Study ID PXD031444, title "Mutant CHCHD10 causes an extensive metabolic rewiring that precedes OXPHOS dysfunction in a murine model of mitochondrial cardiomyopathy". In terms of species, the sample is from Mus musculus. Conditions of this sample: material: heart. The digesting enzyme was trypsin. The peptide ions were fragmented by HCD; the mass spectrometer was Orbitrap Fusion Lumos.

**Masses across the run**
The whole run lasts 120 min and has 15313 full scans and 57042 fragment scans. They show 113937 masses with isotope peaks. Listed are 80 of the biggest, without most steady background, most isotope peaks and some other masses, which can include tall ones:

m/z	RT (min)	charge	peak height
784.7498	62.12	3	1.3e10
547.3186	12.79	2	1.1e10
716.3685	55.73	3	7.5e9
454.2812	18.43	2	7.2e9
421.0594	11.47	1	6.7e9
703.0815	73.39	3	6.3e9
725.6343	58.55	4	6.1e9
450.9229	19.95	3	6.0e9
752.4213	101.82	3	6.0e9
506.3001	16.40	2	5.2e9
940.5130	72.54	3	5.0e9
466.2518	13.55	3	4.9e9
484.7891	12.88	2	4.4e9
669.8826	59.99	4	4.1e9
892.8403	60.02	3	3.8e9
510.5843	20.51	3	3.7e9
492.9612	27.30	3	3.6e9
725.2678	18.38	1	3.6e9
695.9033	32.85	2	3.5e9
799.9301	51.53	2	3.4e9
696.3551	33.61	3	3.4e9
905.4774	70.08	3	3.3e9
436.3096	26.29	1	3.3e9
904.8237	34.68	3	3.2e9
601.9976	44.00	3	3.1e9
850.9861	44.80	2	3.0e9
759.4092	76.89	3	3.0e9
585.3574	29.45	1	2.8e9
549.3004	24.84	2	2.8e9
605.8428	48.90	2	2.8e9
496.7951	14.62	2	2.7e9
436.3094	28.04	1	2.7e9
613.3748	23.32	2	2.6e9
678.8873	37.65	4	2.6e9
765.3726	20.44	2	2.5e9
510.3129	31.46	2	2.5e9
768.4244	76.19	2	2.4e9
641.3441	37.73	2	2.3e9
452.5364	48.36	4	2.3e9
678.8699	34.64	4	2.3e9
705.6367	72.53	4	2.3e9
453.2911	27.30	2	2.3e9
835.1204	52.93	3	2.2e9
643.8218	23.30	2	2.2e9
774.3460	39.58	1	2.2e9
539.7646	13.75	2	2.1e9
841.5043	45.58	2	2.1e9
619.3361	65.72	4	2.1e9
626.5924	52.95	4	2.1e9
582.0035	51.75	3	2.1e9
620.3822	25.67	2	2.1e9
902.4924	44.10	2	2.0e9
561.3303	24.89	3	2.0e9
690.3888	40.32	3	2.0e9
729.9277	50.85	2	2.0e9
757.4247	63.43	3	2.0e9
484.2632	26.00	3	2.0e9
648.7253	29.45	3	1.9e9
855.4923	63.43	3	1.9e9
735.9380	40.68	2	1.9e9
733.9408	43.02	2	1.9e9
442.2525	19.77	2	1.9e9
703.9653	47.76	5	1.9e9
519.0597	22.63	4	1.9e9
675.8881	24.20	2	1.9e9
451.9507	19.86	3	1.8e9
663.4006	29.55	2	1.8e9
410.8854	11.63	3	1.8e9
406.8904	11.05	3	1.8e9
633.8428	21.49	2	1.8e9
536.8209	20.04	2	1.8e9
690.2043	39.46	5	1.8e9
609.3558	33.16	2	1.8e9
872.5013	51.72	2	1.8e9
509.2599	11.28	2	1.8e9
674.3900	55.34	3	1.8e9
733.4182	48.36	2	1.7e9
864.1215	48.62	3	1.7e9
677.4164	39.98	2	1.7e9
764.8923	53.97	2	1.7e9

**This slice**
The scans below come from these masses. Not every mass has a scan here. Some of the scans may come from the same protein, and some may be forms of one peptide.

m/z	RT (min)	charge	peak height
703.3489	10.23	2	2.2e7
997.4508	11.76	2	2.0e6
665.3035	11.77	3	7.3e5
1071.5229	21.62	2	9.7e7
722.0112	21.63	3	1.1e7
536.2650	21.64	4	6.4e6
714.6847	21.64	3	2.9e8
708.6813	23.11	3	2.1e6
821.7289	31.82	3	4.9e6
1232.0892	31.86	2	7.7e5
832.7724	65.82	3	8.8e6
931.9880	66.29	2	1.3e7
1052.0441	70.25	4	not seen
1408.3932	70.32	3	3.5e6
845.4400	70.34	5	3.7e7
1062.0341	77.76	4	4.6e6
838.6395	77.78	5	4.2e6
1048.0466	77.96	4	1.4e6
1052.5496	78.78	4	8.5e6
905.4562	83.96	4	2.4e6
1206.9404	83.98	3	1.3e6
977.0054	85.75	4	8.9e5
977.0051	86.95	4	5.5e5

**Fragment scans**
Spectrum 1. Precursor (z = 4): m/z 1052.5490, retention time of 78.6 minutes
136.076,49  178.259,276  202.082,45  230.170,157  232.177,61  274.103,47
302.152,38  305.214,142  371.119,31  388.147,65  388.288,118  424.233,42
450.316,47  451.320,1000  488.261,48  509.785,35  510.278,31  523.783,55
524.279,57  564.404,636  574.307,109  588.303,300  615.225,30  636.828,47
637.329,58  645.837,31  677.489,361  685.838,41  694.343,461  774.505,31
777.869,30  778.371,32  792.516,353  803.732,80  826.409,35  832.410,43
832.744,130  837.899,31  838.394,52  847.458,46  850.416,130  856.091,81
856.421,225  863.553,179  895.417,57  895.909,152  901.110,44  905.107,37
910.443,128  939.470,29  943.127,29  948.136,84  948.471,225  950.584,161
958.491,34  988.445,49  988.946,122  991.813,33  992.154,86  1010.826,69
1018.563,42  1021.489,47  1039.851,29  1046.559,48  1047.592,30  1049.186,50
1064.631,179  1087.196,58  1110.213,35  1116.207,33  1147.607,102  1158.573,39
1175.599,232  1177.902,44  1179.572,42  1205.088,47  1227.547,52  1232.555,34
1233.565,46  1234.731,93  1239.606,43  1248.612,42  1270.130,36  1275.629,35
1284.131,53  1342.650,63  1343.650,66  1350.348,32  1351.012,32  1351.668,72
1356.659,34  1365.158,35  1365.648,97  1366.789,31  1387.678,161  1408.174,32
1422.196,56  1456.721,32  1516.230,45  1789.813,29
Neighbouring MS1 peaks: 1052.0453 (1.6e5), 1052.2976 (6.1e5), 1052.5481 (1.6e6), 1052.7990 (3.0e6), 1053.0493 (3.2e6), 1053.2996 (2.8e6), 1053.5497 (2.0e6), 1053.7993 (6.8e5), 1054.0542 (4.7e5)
Suggested sequence: [TMTpro]-QREEQAEPDGTEDADK[TMTpro]SAYLMGLNSADLLK[TMTpro]
ID confidence: 99%
Assigned peaks: 136.076 immonium Y; 202.082 int NS; 274.103 int DGT; 302.152 int LMG; 305.214 intact tag; 388.147 int NSAD; 424.233 b4++; 451.320 y1+; 488.261 b5++; 523.783 b6++; 564.404 y2+; 588.303 b7++; 615.225 int PDGTED; 636.828 b8++; 637.329 b8++ isotope; 677.489 y3+; 694.343 b9++; 774.505 y4-H2O+; 792.516 y4+; 832.410 b17+++; 837.899 b12++; 838.394 b12++ isotope; 847.458 b4+; 856.091 b18+++; 856.421 b18+++ isotope; 863.553 y5+; 895.417 b13++; 910.443 b19+++; 948.136 b20+++; 948.471 b20+++ isotope; 950.584 y6+; 958.491 b5-NH3+; 988.445 b15++; 991.813 b21+++; 992.154 b21+++ isotope; 1010.826 b22+++; 1018.563 a6+; 1046.559 b6+; 1047.592 y7-NH3+; 1064.631 y7+; 1147.607 a7+; 1158.573 b7-NH3+; 1175.599 b7+; 1234.731 y9+; 1239.606 b17-NH3++; 1356.659 b19-NH3++; 1365.158 b19++; 1365.648 b19++ isotope; 1387.678 b9+; 1789.813 b13+

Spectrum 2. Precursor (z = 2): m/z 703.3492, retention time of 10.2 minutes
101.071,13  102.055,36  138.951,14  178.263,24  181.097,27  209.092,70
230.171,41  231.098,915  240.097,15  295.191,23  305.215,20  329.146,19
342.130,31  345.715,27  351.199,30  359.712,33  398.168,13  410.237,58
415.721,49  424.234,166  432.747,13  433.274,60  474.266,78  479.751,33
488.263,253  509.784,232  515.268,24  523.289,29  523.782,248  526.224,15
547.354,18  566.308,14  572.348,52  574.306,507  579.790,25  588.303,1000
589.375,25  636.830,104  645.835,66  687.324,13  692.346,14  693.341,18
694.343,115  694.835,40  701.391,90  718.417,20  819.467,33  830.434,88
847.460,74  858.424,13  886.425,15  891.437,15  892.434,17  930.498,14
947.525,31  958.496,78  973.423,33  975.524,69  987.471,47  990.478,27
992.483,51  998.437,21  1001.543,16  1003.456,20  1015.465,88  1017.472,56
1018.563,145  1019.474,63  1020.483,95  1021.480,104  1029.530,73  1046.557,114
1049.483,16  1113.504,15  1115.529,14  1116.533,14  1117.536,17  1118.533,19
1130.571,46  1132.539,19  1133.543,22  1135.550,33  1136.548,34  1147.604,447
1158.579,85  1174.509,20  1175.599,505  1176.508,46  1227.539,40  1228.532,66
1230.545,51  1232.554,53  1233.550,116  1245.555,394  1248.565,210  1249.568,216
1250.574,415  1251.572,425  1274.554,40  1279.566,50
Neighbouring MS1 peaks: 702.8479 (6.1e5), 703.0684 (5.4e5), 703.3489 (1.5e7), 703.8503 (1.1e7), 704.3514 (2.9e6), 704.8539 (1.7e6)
Against scan 1, the neutral mass is about 2801.48 Da lighter. Shared peaks include that scan's b4+, b4++, b5++, b6+, b6++, b7+, b7++ and b8++.
Suggested sequence: [TMTpro]-QREEQAEPD
ID confidence: 99%
Assigned peaks: 101.071 immonium Q; 102.055 immonium E; 231.098 y2+; 305.215 intact tag; 329.146 int EQA; 342.130 y3-H2O+; 415.721 b4-NH3++; 424.234 b4++; 433.274 b1+; 479.751 b5-NH3++; 488.263 b5++; 515.268 b6-NH3++; 523.782 b6++; 572.348 b2-NH3+; 579.790 b7-NH3++; 588.303 b7++; 589.375 b2+; 636.830 b8++; 694.343 precursor-H2O++; 694.835 precursor-NH3++; 701.391 b3-NH3+; 718.417 b3+; 819.467 a4+; 830.434 b4-NH3+; 847.460 b4+; 947.525 a5+; 958.496 b5-NH3+; 973.423 y8+; 975.524 b5+; 1018.563 a6+; 1029.530 b6-NH3+; 1046.557 b6+; 1147.604 a7+; 1158.579 b7-NH3+; 1175.599 b7+

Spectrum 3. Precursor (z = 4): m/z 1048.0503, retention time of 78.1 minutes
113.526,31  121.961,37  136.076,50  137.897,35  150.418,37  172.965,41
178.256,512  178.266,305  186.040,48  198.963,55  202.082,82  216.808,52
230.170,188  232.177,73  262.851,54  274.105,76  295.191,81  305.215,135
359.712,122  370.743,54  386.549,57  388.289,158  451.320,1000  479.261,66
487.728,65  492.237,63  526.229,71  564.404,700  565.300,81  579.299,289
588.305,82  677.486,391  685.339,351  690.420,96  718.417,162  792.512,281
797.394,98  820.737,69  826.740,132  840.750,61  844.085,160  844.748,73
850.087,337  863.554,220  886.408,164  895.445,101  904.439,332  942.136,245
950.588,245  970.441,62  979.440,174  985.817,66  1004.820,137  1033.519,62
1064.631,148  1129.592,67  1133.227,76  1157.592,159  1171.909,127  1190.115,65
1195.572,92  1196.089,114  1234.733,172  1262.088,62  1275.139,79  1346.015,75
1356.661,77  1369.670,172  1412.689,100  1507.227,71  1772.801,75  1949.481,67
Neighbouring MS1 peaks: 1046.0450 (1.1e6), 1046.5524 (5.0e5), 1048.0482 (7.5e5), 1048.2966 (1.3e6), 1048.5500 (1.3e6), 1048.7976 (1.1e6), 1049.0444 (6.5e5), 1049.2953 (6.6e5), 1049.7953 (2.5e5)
Compared with scan 1, this peptide measures about 17.99 Da lighter. The peaks in common include that scan's y1+, y2+, y3+, y4+, y5+, y6+, y7+ and y9+. Moved by the same mass, divided by the ion's charge: that scan's b5++ to 479.261, b7+ to 1157.592, b7++ to 579.299, b9+ to 1369.670, b9++ to 685.339.
Suggested sequence: [TMTpro]-QREE[Dehydrated]QAEPDGTEDADK[TMTpro]SAYLMGLNSADLLK[TMTpro]
ID confidence: 70%
Next best: [TMTpro]-QREEQAE[Dehydrated]PDGTEDADK[TMTpro]SAYLMGLNSADLLK[TMTpro] (10%); anything else (20%)
These differ only in where the modification sits.
Assigned peaks under the best match: 136.076 immonium Y; 202.082 int NS; 274.105 int DGT; 295.191 b2++; 305.215 intact tag; 359.712 b3++; 451.320 y1+; 479.261 b5++; 564.404 y2+; 579.299 b7++; 677.486 y3+; 685.339 b9++; 690.420 a3+; 718.417 b3+; 792.512 y4+; 797.394 b16+++; 850.087 b18+++; 863.554 y5+; 886.408 b13++; 904.439 b19+++; 942.136 b20+++; 950.588 y6+; 970.441 b15-H2O++; 979.440 b15++; 985.817 b21+++; 1004.820 b22+++; 1064.631 y7+; 1129.592 a7+; 1133.227 b26+++; 1157.592 b7+; 1234.733 y9+; 1369.670 b9+; 1412.689 b20++

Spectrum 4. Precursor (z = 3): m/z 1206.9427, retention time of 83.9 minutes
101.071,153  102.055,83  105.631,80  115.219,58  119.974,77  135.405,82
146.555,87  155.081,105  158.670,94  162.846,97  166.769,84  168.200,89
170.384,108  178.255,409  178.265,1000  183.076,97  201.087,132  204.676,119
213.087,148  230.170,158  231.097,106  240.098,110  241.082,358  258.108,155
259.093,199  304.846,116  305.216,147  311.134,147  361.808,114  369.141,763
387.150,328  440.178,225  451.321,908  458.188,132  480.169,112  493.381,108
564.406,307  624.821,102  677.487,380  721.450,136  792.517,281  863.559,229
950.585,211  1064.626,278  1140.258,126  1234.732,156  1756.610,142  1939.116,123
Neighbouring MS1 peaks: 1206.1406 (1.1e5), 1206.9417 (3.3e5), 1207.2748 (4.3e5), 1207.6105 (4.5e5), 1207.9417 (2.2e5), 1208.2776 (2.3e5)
Relative to scan 1, the neutral mass is about 588.36 Da lighter. Shared peaks include scan 1's y1+, y2+, y3+, y4+, y5+, y6+, y7+ and y9+. Moved by the same mass: scan 1's b4+ to 259.093 (b2+ here), b6+ to 458.188 (b4+ here).
Suggested sequence: EEQAEPDGTEDADK[TMTpro]SAYLMGLNSADLLK[TMTpro]
ID confidence: 90%
Assigned peaks: 101.071 immonium Q; 102.055 a1+; 183.076 int AE-H2O; 201.087 int AE; 213.087 int PD; 231.097 a2+; 240.098 int EQ-H2O; 241.082 b2-H2O+; 258.108 int EQ; 259.093 b2+; 305.216 intact tag; 369.141 b3-H2O+; 387.150 b3+; 440.178 b4-H2O+; 451.321 y1+; 458.188 b4+; 564.406 y2+; 677.487 y3+; 792.517 y4+; 863.559 y5+; 950.585 y6+; 1064.626 y7+; 1234.732 y9+

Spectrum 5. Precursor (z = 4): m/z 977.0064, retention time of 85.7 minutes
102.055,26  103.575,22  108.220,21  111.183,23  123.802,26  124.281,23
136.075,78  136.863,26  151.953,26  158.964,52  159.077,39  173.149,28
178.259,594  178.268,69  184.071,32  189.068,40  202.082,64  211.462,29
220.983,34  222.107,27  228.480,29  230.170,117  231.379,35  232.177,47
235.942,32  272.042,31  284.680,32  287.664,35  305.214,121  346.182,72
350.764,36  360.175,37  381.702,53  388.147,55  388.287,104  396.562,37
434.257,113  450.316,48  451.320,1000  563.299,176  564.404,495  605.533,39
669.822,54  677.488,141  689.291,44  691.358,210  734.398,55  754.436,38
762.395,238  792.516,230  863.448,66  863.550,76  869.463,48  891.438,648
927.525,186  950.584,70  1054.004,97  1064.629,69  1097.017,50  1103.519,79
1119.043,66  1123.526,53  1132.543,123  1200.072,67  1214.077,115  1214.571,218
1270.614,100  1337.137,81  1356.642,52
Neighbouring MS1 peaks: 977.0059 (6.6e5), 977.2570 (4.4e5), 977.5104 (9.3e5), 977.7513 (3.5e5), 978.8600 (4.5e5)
Suggested sequence: [TMTpro]-EEQAEPDGTEDAD[Dehydrated]K[TMTpro]SAYLMGLNSADLLK[TMTpro]
ID confidence: 25%
Next best: [TMTpro]-EEQAEPDGTED[Dehydrated]ADK[TMTpro]SAYLMGLNSADLLK[TMTpro] (25%); [TMTpro]-EEQAEPDGTEDADK[TMTpro]S[Dehydrated]AYLMGLNSADLLK[TMTpro] (15%); [TMTpro]-EEQAEPDGTE[Dehydrated]DADK[TMTpro]SAYLMGLNSADLLK[TMTpro] (10%); anything else (25%)
These differ only in where the modification sits.
Assigned peaks under the best match: 102.055 immonium E; 136.075 immonium Y; 159.077 int GT; 184.071 int NS-H2O; 189.068 int MG; 202.082 int NS; 305.214 intact tag; 388.147 int NSAD; 434.257 b1+; 451.320 y1+; 563.299 b2+; 564.404 y2+; 677.488 y3+; 691.358 b3+; 734.398 a4+; 754.436 int K[TMTpro]SAY; 762.395 b4+; 792.516 y4+; 863.448 a5+; 863.550 y5+; 891.438 b5+; 950.584 y6+; 1064.629 y7+; 1097.017 b15++; 1103.519 b7+; 1132.543 b16++; 1214.077 b17++; 1214.571 b17++ isotope; 1270.614 b18++

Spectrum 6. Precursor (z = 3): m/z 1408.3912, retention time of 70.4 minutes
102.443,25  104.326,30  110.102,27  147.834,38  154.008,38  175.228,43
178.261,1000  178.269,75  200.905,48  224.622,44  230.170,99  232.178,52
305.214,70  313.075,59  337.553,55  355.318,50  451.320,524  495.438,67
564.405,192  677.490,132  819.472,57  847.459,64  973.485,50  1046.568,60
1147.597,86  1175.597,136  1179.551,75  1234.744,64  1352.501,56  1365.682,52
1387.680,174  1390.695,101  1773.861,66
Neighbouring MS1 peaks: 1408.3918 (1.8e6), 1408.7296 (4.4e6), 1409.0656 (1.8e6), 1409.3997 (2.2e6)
Relative to scan 1, this peptide measures about 15.98 Da heavier. Recurring here: scan 1's b4+, b6+, b7+, b9+, y1+, y2+, y3+ and y9+.
Suggested sequence: [TMTpro]-QREEQAEPDGTEDADK[TMTpro]SAYLM[Oxidation]GLNSADLLK[TMTpro]
ID confidence: 90%
Assigned peaks: 305.214 intact tag; 451.320 y1+; 564.405 y2+; 677.490 y3+; 847.459 b4+; 1046.568 b6+; 1147.597 a7+; 1175.597 b7+; 1234.744 y9+; 1387.680 b9+; 1773.861 b27++

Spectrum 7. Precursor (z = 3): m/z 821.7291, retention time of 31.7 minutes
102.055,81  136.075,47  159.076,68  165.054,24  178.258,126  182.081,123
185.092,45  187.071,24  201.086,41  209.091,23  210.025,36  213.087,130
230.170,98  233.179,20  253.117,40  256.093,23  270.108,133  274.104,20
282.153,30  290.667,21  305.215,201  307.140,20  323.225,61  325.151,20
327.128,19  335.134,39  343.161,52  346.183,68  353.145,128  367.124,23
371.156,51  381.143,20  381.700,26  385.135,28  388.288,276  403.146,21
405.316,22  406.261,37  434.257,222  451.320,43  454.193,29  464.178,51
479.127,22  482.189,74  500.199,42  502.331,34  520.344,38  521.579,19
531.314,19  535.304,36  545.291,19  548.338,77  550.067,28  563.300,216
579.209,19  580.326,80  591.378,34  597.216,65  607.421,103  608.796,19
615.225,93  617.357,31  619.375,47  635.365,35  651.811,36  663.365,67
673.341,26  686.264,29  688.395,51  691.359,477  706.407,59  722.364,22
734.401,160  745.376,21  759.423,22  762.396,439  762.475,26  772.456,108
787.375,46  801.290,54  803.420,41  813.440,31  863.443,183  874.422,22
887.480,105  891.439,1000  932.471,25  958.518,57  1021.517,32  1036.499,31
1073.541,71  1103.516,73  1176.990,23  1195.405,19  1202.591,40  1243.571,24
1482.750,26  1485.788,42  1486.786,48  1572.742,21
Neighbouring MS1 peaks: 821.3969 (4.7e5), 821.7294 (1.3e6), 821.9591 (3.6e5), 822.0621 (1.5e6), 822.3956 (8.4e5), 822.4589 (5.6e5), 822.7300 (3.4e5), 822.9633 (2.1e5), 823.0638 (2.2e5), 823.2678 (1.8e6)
Suggested sequence: [TMTpro]-EEQAEPDGTEDADK[TMTpro]SAY
ID confidence: 99%
Assigned peaks: 102.055 immonium E; 136.075 immonium Y; 159.076 int GT; 182.081 y1+; 185.092 int PD-CO; 187.071 int DA; 201.086 int AE; 213.087 int PD; 253.117 y2+; 256.093 int DGT-H2O; 270.108 int PDG; 274.104 int DGT; 305.215 intact tag; 371.156 int PDGT; 403.146 int DGTE; 406.261 a1+; 434.257 b1+; 500.199 int PDGTE; 502.331 int K[TMTpro]S-H2O; 520.344 int K[TMTpro]S; 535.304 a2+; 545.291 b2-H2O+; 548.338 int DK[TMTpro]; 563.300 b2+; 591.378 int K[TMTpro]SA; 615.225 int PDGTED; 617.357 int DK[TMTpro]S-H2O; 619.375 int ADK[TMTpro]; 635.365 int DK[TMTpro]S; 663.365 a3+; 673.341 b3-H2O+; 691.359 b3+; 706.407 int ADK[TMTpro]S; 734.401 a4+; 745.376 b4-NH3+; 762.396 b4+; 772.456 y4+; 863.443 a5+; 887.480 y5+; 891.439 b5+; 958.518 y6+; 1073.541 y7+; 1103.516 b7+; 1202.591 y8+; 1243.571 b9-H2O+; 1572.742 y12+

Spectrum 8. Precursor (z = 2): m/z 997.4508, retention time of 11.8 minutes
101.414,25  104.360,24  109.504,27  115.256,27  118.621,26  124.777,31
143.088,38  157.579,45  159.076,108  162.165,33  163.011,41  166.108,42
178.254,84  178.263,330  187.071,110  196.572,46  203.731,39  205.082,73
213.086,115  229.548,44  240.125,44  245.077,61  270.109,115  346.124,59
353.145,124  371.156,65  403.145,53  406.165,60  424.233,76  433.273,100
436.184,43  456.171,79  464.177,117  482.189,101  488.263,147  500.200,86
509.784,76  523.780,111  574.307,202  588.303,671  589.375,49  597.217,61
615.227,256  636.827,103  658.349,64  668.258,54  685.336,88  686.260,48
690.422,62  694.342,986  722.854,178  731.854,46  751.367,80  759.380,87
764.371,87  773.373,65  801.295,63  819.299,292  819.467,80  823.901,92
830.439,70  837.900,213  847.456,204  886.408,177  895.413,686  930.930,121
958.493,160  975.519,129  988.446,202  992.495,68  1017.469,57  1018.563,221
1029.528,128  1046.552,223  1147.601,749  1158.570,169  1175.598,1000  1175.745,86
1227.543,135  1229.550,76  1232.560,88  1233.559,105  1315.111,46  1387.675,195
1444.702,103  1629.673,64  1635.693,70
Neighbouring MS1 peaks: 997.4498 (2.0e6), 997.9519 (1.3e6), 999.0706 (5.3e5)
Against scan 2, the neutral mass is about 588.20 Da heavier. The peaks in common include that scan's b1+, b2+, b4+, b5+, b6+, b7+, b7++ and b8++. Shifted by that mass: scan 2's y2+ to 819.299 (y8+ here).
Suggested sequence: [TMTpro]-QREEQAEPDGTEDAD
ID confidence: 99%
Assigned peaks: 159.076 int GT; 187.071 y2-H2O+; 205.082 y2+; 213.086 int PD; 245.077 int ED; 270.109 int PDG; 346.124 int TED; 371.156 int PDGT; 403.145 int DGTE; 433.273 b1+; 500.200 int PDGTE; 588.303 b7++; 589.375 b2+; 615.227 int PDGTED; 636.827 b8++; 685.336 b9-H2O++; 690.422 a3+; 694.342 b9++; 722.854 b10++; 764.371 b11-H2O++; 773.373 b11++; 801.295 y8-H2O+; 819.299 y8+; 819.467 a4+; 830.439 b4-NH3+; 837.900 b12++; 847.456 b4+; 886.408 b13-H2O++; 895.413 b13++; 930.930 b14++; 958.493 b5-NH3+; 975.519 b5+; 988.446 precursor-H2O++; 1018.563 a6+; 1029.528 b6-NH3+; 1046.552 b6+; 1147.601 a7+; 1158.570 b7-NH3+; 1175.598 b7+; 1387.675 b9+; 1444.702 b10+

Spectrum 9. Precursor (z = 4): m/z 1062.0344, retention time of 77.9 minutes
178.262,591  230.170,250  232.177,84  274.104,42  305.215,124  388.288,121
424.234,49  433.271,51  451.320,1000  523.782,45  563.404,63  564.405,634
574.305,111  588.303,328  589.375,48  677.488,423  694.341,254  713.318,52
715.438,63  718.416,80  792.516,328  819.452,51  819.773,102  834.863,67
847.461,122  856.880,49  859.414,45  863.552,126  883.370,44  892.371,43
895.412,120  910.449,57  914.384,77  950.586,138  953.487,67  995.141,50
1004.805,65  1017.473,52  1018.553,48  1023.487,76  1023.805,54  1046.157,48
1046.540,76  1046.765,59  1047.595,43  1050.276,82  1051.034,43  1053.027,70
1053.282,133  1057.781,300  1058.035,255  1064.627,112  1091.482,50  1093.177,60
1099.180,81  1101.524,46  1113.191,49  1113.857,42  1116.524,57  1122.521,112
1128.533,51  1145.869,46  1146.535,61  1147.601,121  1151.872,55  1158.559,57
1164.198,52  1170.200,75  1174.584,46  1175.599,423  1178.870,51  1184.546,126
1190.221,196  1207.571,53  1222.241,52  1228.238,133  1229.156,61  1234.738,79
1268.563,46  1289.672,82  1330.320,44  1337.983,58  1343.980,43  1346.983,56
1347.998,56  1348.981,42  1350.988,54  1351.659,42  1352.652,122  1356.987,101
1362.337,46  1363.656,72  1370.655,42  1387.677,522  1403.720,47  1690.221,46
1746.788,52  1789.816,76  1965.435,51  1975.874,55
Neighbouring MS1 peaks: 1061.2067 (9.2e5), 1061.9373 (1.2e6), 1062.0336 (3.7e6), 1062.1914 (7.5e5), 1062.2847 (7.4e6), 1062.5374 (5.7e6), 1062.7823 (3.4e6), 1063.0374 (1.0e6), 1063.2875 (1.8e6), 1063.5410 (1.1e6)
Suggested sequence: none found

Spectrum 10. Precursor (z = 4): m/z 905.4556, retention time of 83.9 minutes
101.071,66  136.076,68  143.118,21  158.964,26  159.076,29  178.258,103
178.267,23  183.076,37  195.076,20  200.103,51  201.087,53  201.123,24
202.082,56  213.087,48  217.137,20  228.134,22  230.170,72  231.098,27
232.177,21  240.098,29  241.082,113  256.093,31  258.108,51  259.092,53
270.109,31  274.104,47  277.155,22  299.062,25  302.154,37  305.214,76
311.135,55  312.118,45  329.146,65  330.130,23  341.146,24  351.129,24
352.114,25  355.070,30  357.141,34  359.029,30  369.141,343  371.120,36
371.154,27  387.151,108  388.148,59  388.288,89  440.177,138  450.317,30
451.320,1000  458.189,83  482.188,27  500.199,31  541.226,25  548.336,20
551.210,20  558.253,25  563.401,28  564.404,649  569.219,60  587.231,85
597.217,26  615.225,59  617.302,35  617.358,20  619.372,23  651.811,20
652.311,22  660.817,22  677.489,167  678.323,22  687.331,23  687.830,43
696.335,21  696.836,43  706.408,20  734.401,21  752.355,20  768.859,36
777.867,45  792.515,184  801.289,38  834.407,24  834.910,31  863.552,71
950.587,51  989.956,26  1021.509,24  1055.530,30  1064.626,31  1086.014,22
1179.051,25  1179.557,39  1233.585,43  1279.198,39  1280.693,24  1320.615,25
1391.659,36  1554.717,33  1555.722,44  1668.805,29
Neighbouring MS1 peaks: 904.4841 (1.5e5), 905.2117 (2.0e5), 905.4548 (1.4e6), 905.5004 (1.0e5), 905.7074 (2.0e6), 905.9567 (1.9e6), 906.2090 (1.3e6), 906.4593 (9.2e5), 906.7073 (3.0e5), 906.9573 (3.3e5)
Same neutral mass as scan 4, in a different charge state and at about the same time. Shared peaks include that scan's b4+, y1+, y2+, y3+, y4+, y5+, y6+ and y7+.
Suggested sequence: EEQAEPDGTEDADK[TMTpro]SAYLMGLNSADLLK[TMTpro]
ID confidence: 90%
Assigned peaks: 101.071 immonium Q; 136.076 immonium Y; 159.076 int GT; 183.076 int AE-H2O; 200.103 int QA; 201.087 int AE; 202.082 int NS; 213.087 int PD; 228.134 int LN; 231.098 a2+; 240.098 int EQ-H2O; 241.082 b2-H2O+; 256.093 int DGT-H2O; 258.108 int EQ; 259.092 b2+; 270.109 int PDG; 274.104 int DGT; 277.155 int YL; 302.154 int LMG; 305.214 intact tag; 311.135 int EQA-H2O; 329.146 int EQA; 369.141 b3-H2O+; 371.154 int PDGT; 387.151 b3+; 388.148 int NSAD; 440.177 b4-H2O+; 451.320 y1+; 458.189 b4+; 500.199 int PDGTE; 548.336 int DK[TMTpro]; 564.404 y2+; 569.219 b5-H2O+; 587.231 b5+; 615.225 int PDGTED; 619.372 int ADK[TMTpro]; 677.489 y3+; 706.408 int ADK[TMTpro]S; 734.401 int DADK[TMTpro]; 792.515 y4+; 863.552 y5+; 950.587 y6+; 1064.626 y7+

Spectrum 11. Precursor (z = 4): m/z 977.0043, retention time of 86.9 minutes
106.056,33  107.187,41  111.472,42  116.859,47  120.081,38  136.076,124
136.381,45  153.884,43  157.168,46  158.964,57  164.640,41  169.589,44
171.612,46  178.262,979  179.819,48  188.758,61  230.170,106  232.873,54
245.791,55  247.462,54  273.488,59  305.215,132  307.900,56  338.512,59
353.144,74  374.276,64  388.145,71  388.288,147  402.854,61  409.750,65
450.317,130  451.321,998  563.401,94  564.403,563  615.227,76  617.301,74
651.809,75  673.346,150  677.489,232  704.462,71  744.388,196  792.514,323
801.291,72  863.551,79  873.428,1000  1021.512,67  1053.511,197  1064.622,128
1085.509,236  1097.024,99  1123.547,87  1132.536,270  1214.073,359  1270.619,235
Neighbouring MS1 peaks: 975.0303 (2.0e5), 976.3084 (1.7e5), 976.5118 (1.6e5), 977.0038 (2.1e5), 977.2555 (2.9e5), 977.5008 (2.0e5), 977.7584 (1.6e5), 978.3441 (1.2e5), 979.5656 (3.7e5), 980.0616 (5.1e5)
Suggested sequence: [TMTpro]-E[Dehydrated]EQAEPDGTEDADK[TMTpro]SAYLMGLNSADLLK[TMTpro]
ID confidence: 45%
Next best: [TMTpro]-EE[Dehydrated]QAEPDGTEDADK[TMTpro]SAYLMGLNSADLLK[TMTpro] (45%)
These differ only in where the modification sits.
Assigned peaks under the best match: 136.076 immonium Y; 305.215 intact tag; 388.145 int NSAD; 451.321 y1+; 564.403 y2+; 615.227 int PDGTED; 673.346 b3+; 677.489 y3+; 744.388 b4+; 792.514 y4+; 863.551 y5+; 873.428 b5+; 1053.511 b14++; 1064.622 y7+; 1085.509 b7+; 1097.024 b15++; 1123.547 b16-H2O++; 1132.536 b16++; 1214.073 b17++; 1270.619 b18++

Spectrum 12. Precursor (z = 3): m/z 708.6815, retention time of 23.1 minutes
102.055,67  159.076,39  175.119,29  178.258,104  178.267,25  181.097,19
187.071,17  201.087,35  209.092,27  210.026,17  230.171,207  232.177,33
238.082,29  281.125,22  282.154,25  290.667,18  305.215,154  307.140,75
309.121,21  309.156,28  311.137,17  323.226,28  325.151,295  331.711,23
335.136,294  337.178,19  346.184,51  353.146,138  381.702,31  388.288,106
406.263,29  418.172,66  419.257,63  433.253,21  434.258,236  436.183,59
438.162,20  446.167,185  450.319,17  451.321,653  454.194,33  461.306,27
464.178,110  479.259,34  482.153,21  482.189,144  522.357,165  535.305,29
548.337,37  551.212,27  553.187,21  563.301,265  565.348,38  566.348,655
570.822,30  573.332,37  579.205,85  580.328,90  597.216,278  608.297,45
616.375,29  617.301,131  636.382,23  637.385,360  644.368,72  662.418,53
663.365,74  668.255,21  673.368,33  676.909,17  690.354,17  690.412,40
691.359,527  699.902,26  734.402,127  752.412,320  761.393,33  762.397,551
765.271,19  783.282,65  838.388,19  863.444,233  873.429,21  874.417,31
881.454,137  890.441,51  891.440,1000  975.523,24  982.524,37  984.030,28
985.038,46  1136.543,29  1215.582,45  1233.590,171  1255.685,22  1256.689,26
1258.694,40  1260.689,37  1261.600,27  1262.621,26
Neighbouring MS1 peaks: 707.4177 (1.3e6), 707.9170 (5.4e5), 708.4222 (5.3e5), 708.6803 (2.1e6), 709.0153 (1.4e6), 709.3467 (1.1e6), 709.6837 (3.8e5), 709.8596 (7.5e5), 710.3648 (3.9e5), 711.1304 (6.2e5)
Against scan 7, the neutral mass is about 339.14 Da lighter. Shared peaks include scan 7's b1+, b2+, b3+, b4+ and b5+. Moved by the same mass: scan 7's y12+ to 1233.590 (y9+ here).
Suggested sequence: [TMTpro]-EEQAEPD[Dehydrated]GTEDADK[TMTpro]
ID confidence: 50%
Next best: [TMTpro]-EEQAEPDGT[Dehydrated]EDADK[TMTpro] (25%); [TMTpro]-EEQAEPDGTE[Dehydrated]DADK[TMTpro] (5%); anything else (20%)
These differ only in where the modification sits.
Assigned peaks under the best match: 102.055 immonium E; 159.076 int GT; 187.071 int DA; 201.087 int AE; 305.215 intact tag; 353.146 int PD[Dehydrated]GT; 406.263 a1+; 434.258 b1+; 451.321 y1+; 482.189 int PD[Dehydrated]GTE; 535.305 a2+; 548.337 y2-H2O+; 563.301 b2+; 566.348 y2+; 597.216 int PD[Dehydrated]GTED; 608.297 y9-H2O++; 617.301 y9++; 637.385 y3+; 663.365 a3+; 691.359 b3+; 734.402 y4-H2O+; 752.412 y4+; 762.397 b4+; 863.444 y5-H2O+; 873.429 b5-H2O+; 874.417 b5-NH3+; 881.454 y5+; 891.440 b5+; 1136.543 y8+; 1215.582 y9-H2O+; 1233.590 y9+

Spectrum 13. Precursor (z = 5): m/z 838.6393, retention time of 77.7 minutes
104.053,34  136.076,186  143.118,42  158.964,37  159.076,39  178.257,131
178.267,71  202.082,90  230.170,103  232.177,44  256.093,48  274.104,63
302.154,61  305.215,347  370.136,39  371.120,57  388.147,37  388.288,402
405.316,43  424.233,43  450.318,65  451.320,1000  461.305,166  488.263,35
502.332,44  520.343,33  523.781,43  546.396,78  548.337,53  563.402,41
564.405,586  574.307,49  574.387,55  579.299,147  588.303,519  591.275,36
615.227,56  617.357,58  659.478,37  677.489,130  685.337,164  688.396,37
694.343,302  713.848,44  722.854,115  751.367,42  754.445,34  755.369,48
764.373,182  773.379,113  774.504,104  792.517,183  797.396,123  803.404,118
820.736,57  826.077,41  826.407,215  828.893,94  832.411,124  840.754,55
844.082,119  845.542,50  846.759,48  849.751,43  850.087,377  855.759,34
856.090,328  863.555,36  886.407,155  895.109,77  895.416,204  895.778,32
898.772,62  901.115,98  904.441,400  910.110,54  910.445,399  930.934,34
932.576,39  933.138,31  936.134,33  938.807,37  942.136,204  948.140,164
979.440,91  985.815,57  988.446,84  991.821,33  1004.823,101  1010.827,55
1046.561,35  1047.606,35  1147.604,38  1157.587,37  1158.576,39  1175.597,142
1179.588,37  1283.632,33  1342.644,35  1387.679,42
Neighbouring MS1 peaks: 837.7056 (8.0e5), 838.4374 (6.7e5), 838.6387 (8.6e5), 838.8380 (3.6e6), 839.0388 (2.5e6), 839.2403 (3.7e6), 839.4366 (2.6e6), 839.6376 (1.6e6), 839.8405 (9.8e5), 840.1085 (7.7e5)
Suggested sequence: unassigned

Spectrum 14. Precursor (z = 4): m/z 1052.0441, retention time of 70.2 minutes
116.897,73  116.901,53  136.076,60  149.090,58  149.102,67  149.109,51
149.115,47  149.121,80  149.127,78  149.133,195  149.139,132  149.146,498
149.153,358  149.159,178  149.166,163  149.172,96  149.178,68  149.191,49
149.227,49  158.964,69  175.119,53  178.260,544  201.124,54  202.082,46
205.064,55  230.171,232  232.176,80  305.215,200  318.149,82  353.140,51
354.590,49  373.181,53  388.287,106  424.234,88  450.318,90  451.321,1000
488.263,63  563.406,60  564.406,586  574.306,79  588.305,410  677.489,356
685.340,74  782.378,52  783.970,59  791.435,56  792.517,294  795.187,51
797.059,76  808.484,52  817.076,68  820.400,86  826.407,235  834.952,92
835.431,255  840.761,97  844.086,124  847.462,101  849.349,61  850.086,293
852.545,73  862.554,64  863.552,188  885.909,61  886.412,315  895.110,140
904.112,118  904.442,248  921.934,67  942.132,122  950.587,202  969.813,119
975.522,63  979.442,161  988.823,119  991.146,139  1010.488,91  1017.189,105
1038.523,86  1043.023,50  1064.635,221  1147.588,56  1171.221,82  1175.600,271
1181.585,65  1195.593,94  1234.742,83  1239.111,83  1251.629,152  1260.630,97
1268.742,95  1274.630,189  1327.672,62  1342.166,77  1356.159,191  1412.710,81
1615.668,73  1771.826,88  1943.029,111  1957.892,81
Against scan 6, this peptide measures about 18.00 Da lighter. Shared peaks include scan 6's b4+, b7+, y1+, y2+, y3+ and y9+.
Suggested sequence: [TMTpro]-QREEQAEPD[Dehydrated]GTEDADK[TMTpro]SAYLM[Oxidation]GLNSADLLK[TMTpro]
ID confidence: 70%
Next best: [TMTpro]-QREEQAEPDGTED[Dehydrated]ADK[TMTpro]SAYLM[Oxidation]GLNSADLLK[TMTpro] (5%); anything else (25%)
These differ only in where the modification sits.
Assigned peaks under the best match: 136.076 immonium Y; 202.082 int NS; 205.064 int M[Oxidation]G; 305.215 intact tag; 318.149 int LM[Oxidation]G; 424.234 b4++; 451.321 y1+; 488.263 b5++; 564.406 y2+; 588.305 b7++; 677.489 y3+; 685.340 b9++; 792.517 y4+; 826.407 b17+++; 847.462 b4+; 850.086 b18+++; 863.552 y5+; 886.412 b13++; 904.442 b19+++; 921.934 b14++; 942.132 b20+++; 950.587 y6+; 975.522 b5+; 979.442 b15++; 991.146 b21+++; 1064.635 y7+; 1175.600 b7+; 1195.593 b16++; 1234.742 y9+; 1239.111 b17++; 1274.630 b18++; 1356.159 b19++; 1412.710 b20++; 1771.826 b13+; 1957.892 b15+

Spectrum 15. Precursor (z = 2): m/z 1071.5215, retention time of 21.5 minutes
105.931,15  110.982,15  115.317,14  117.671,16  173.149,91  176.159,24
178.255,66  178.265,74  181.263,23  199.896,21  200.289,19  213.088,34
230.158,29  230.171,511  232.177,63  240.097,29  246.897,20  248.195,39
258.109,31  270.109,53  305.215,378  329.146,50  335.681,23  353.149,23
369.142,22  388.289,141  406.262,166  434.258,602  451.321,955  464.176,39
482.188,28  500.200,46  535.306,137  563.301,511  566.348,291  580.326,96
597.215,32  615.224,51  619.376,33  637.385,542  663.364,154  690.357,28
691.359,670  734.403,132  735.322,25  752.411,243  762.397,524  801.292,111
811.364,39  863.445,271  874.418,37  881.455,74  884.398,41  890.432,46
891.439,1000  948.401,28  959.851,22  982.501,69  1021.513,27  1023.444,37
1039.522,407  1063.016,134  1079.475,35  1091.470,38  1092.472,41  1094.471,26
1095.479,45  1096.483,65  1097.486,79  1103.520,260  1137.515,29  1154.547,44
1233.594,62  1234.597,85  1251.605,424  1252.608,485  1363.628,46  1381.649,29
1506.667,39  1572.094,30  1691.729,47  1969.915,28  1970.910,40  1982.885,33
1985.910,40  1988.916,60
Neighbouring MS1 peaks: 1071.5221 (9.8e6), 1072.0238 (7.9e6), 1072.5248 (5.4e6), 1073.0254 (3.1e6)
Against scan 7, this peptide measures about 321.14 Da lighter. Shared peaks include that scan's b1+, b2+, b3+, b4+, b5+ and b7+. Shifted by that mass: that scan's y4+ to 451.321 (y1+ here), y5+ to 566.348 (y2+ here), y6+ to 637.385 (y3+ here), y7+ to 752.411 (y4+ here), y8+ to 881.455 (y5+ here).
Suggested sequence: [TMTpro]-EEQAEPDGTEDADK[TMTpro]
ID confidence: 99%
Assigned peaks: 213.088 int PD; 240.097 int EQ-H2O; 258.109 int EQ; 270.109 int PDG; 305.215 intact tag; 329.146 int EQA; 406.262 a1+; 434.258 b1+; 451.321 y1+; 500.200 int PDGTE; 535.306 a2+; 563.301 b2+; 566.348 y2+; 615.224 int PDGTED; 619.376 y3-H2O+; 637.385 y3+; 663.364 a3+; 691.359 b3+; 734.403 y4-H2O+; 752.411 y4+; 762.397 b4+; 863.445 y5-H2O+; 874.418 b5-NH3+; 881.455 y5+; 891.439 b5+; 982.501 y6+; 1021.513 y7-H2O+; 1039.522 y7+; 1063.016 precursor-NH3++; 1103.520 b7+; 1137.515 y8-NH3+; 1154.547 y8+; 1233.594 y9-H2O+; 1234.597 y9-H2O+ isotope; 1251.605 y9+; 1252.608 y9+ isotope; 1363.628 y10-NH3+; 1691.729 b13+

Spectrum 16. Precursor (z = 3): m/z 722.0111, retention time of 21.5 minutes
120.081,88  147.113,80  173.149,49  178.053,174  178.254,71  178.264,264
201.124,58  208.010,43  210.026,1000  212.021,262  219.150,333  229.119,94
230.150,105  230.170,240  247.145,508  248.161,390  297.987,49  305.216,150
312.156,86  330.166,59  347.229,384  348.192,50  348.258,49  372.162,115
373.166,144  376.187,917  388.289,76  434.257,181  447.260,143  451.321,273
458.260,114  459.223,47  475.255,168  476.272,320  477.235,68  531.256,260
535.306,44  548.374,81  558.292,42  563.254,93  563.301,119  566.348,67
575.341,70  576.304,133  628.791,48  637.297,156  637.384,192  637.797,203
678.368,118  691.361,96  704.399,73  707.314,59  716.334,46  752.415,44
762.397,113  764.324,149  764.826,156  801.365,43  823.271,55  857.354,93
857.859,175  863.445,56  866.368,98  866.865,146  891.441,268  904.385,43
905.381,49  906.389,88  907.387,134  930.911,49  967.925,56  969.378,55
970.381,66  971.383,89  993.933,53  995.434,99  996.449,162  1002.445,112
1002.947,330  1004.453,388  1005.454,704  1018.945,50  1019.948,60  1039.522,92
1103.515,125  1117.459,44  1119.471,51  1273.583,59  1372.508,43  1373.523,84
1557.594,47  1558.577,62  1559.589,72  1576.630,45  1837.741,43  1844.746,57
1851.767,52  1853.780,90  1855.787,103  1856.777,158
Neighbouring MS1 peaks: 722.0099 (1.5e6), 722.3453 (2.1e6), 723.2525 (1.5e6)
Suggested sequence: [TMTpro]-EEQAEPDGTEDADK[TMTpro] with a sodium ion in place of a proton (+21.982 Da); the site is not settled
ID confidence: 40%
Next best: anything else (60%)
Assigned peaks: 305.216 intact tag; 434.257 b1+; 451.321 y1+; 531.256 y7++; 535.306 a2+; 563.301 b2+; 566.348 y2+; 637.297 y9++; 637.384 y3+; 637.797 y9++ isotope; 691.361 b3+; 716.334 precursor-NH3+++; 752.415 y4+; 762.397 b4+; 801.365 y12++; 863.445 a5+; 891.441 b5+; 1103.515 b7+; 1273.583 y9+

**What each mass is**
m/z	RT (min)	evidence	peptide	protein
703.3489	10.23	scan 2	[TMTpro]-QREEQAEPD	Myh6 (or a close relative)
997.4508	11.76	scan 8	[TMTpro]-QREEQAEPDGTEDAD	Myh6
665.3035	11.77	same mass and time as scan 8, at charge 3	[TMTpro]-QREEQAEPDGTEDAD	Myh6
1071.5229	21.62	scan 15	[TMTpro]-EEQAEPDGTEDADK[TMTpro]	Myh6
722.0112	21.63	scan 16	[TMTpro]-EEQAEPDGTEDADK[TMTpro] + a sodium ion in place of a proton (+21.982 Da) (site open) (only a guess)	Myh6, if the peptide is right
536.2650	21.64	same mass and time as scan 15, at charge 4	[TMTpro]-EEQAEPDGTEDADK[TMTpro]	Myh6
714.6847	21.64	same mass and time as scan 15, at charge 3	[TMTpro]-EEQAEPDGTEDADK[TMTpro]	Myh6
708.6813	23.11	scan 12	[TMTpro]-EEQAEPD[Dehydrated]GTEDADK[TMTpro] (site uncertain)	Myh6
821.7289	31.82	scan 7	[TMTpro]-EEQAEPDGTEDADK[TMTpro]SAY	Myh6
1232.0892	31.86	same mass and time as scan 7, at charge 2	[TMTpro]-EEQAEPDGTEDADK[TMTpro]SAY	Myh6
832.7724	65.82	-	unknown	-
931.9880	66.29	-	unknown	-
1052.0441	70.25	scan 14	[TMTpro]-QREEQAEPD[Dehydrated]GTEDADK[TMTpro]SAYLM[Oxidation]GLNSADLLK[TMTpro] (uncertain)	Myh6, if the peptide is right
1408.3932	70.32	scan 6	[TMTpro]-QREEQAEPDGTEDADK[TMTpro]SAYLM[Oxidation]GLNSADLLK[TMTpro]	Myh6
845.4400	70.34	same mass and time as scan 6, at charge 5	[TMTpro]-QREEQAEPDGTEDADK[TMTpro]SAYLM[Oxidation]GLNSADLLK[TMTpro]	Myh6
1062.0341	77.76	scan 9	unknown	-
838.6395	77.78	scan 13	unknown	-
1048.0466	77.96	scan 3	[TMTpro]-QREE[Dehydrated]QAEPDGTEDADK[TMTpro]SAYLMGLNSADLLK[TMTpro] (site uncertain)	Myh6
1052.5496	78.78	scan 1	[TMTpro]-QREEQAEPDGTEDADK[TMTpro]SAYLMGLNSADLLK[TMTpro]	Myh6
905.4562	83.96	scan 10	EEQAEPDGTEDADK[TMTpro]SAYLMGLNSADLLK[TMTpro]	Myh6
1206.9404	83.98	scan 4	EEQAEPDGTEDADK[TMTpro]SAYLMGLNSADLLK[TMTpro]	Myh6
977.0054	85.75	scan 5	[TMTpro]-EEQAEPDGTEDAD[Dehydrated]K[TMTpro]SAYLMGLNSADLLK[TMTpro] (only a guess)	Myh6, if the peptide is right
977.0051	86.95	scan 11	[TMTpro]-E[Dehydrated]EQAEPDGTEDADK[TMTpro]SAYLMGLNSADLLK[TMTpro] (site uncertain)	Myh6

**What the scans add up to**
- Scans 1, 2, 3, 4, 6, 7, 8, 10, 11, 12 and 15: 6 peptides of Myosin-6 (Myh6, Q02566). These scans cover residues 369-398 of its 1938 residues. 1 of the peptides could also come from a close relative. Scans 5, 14 and 16 may belong here too.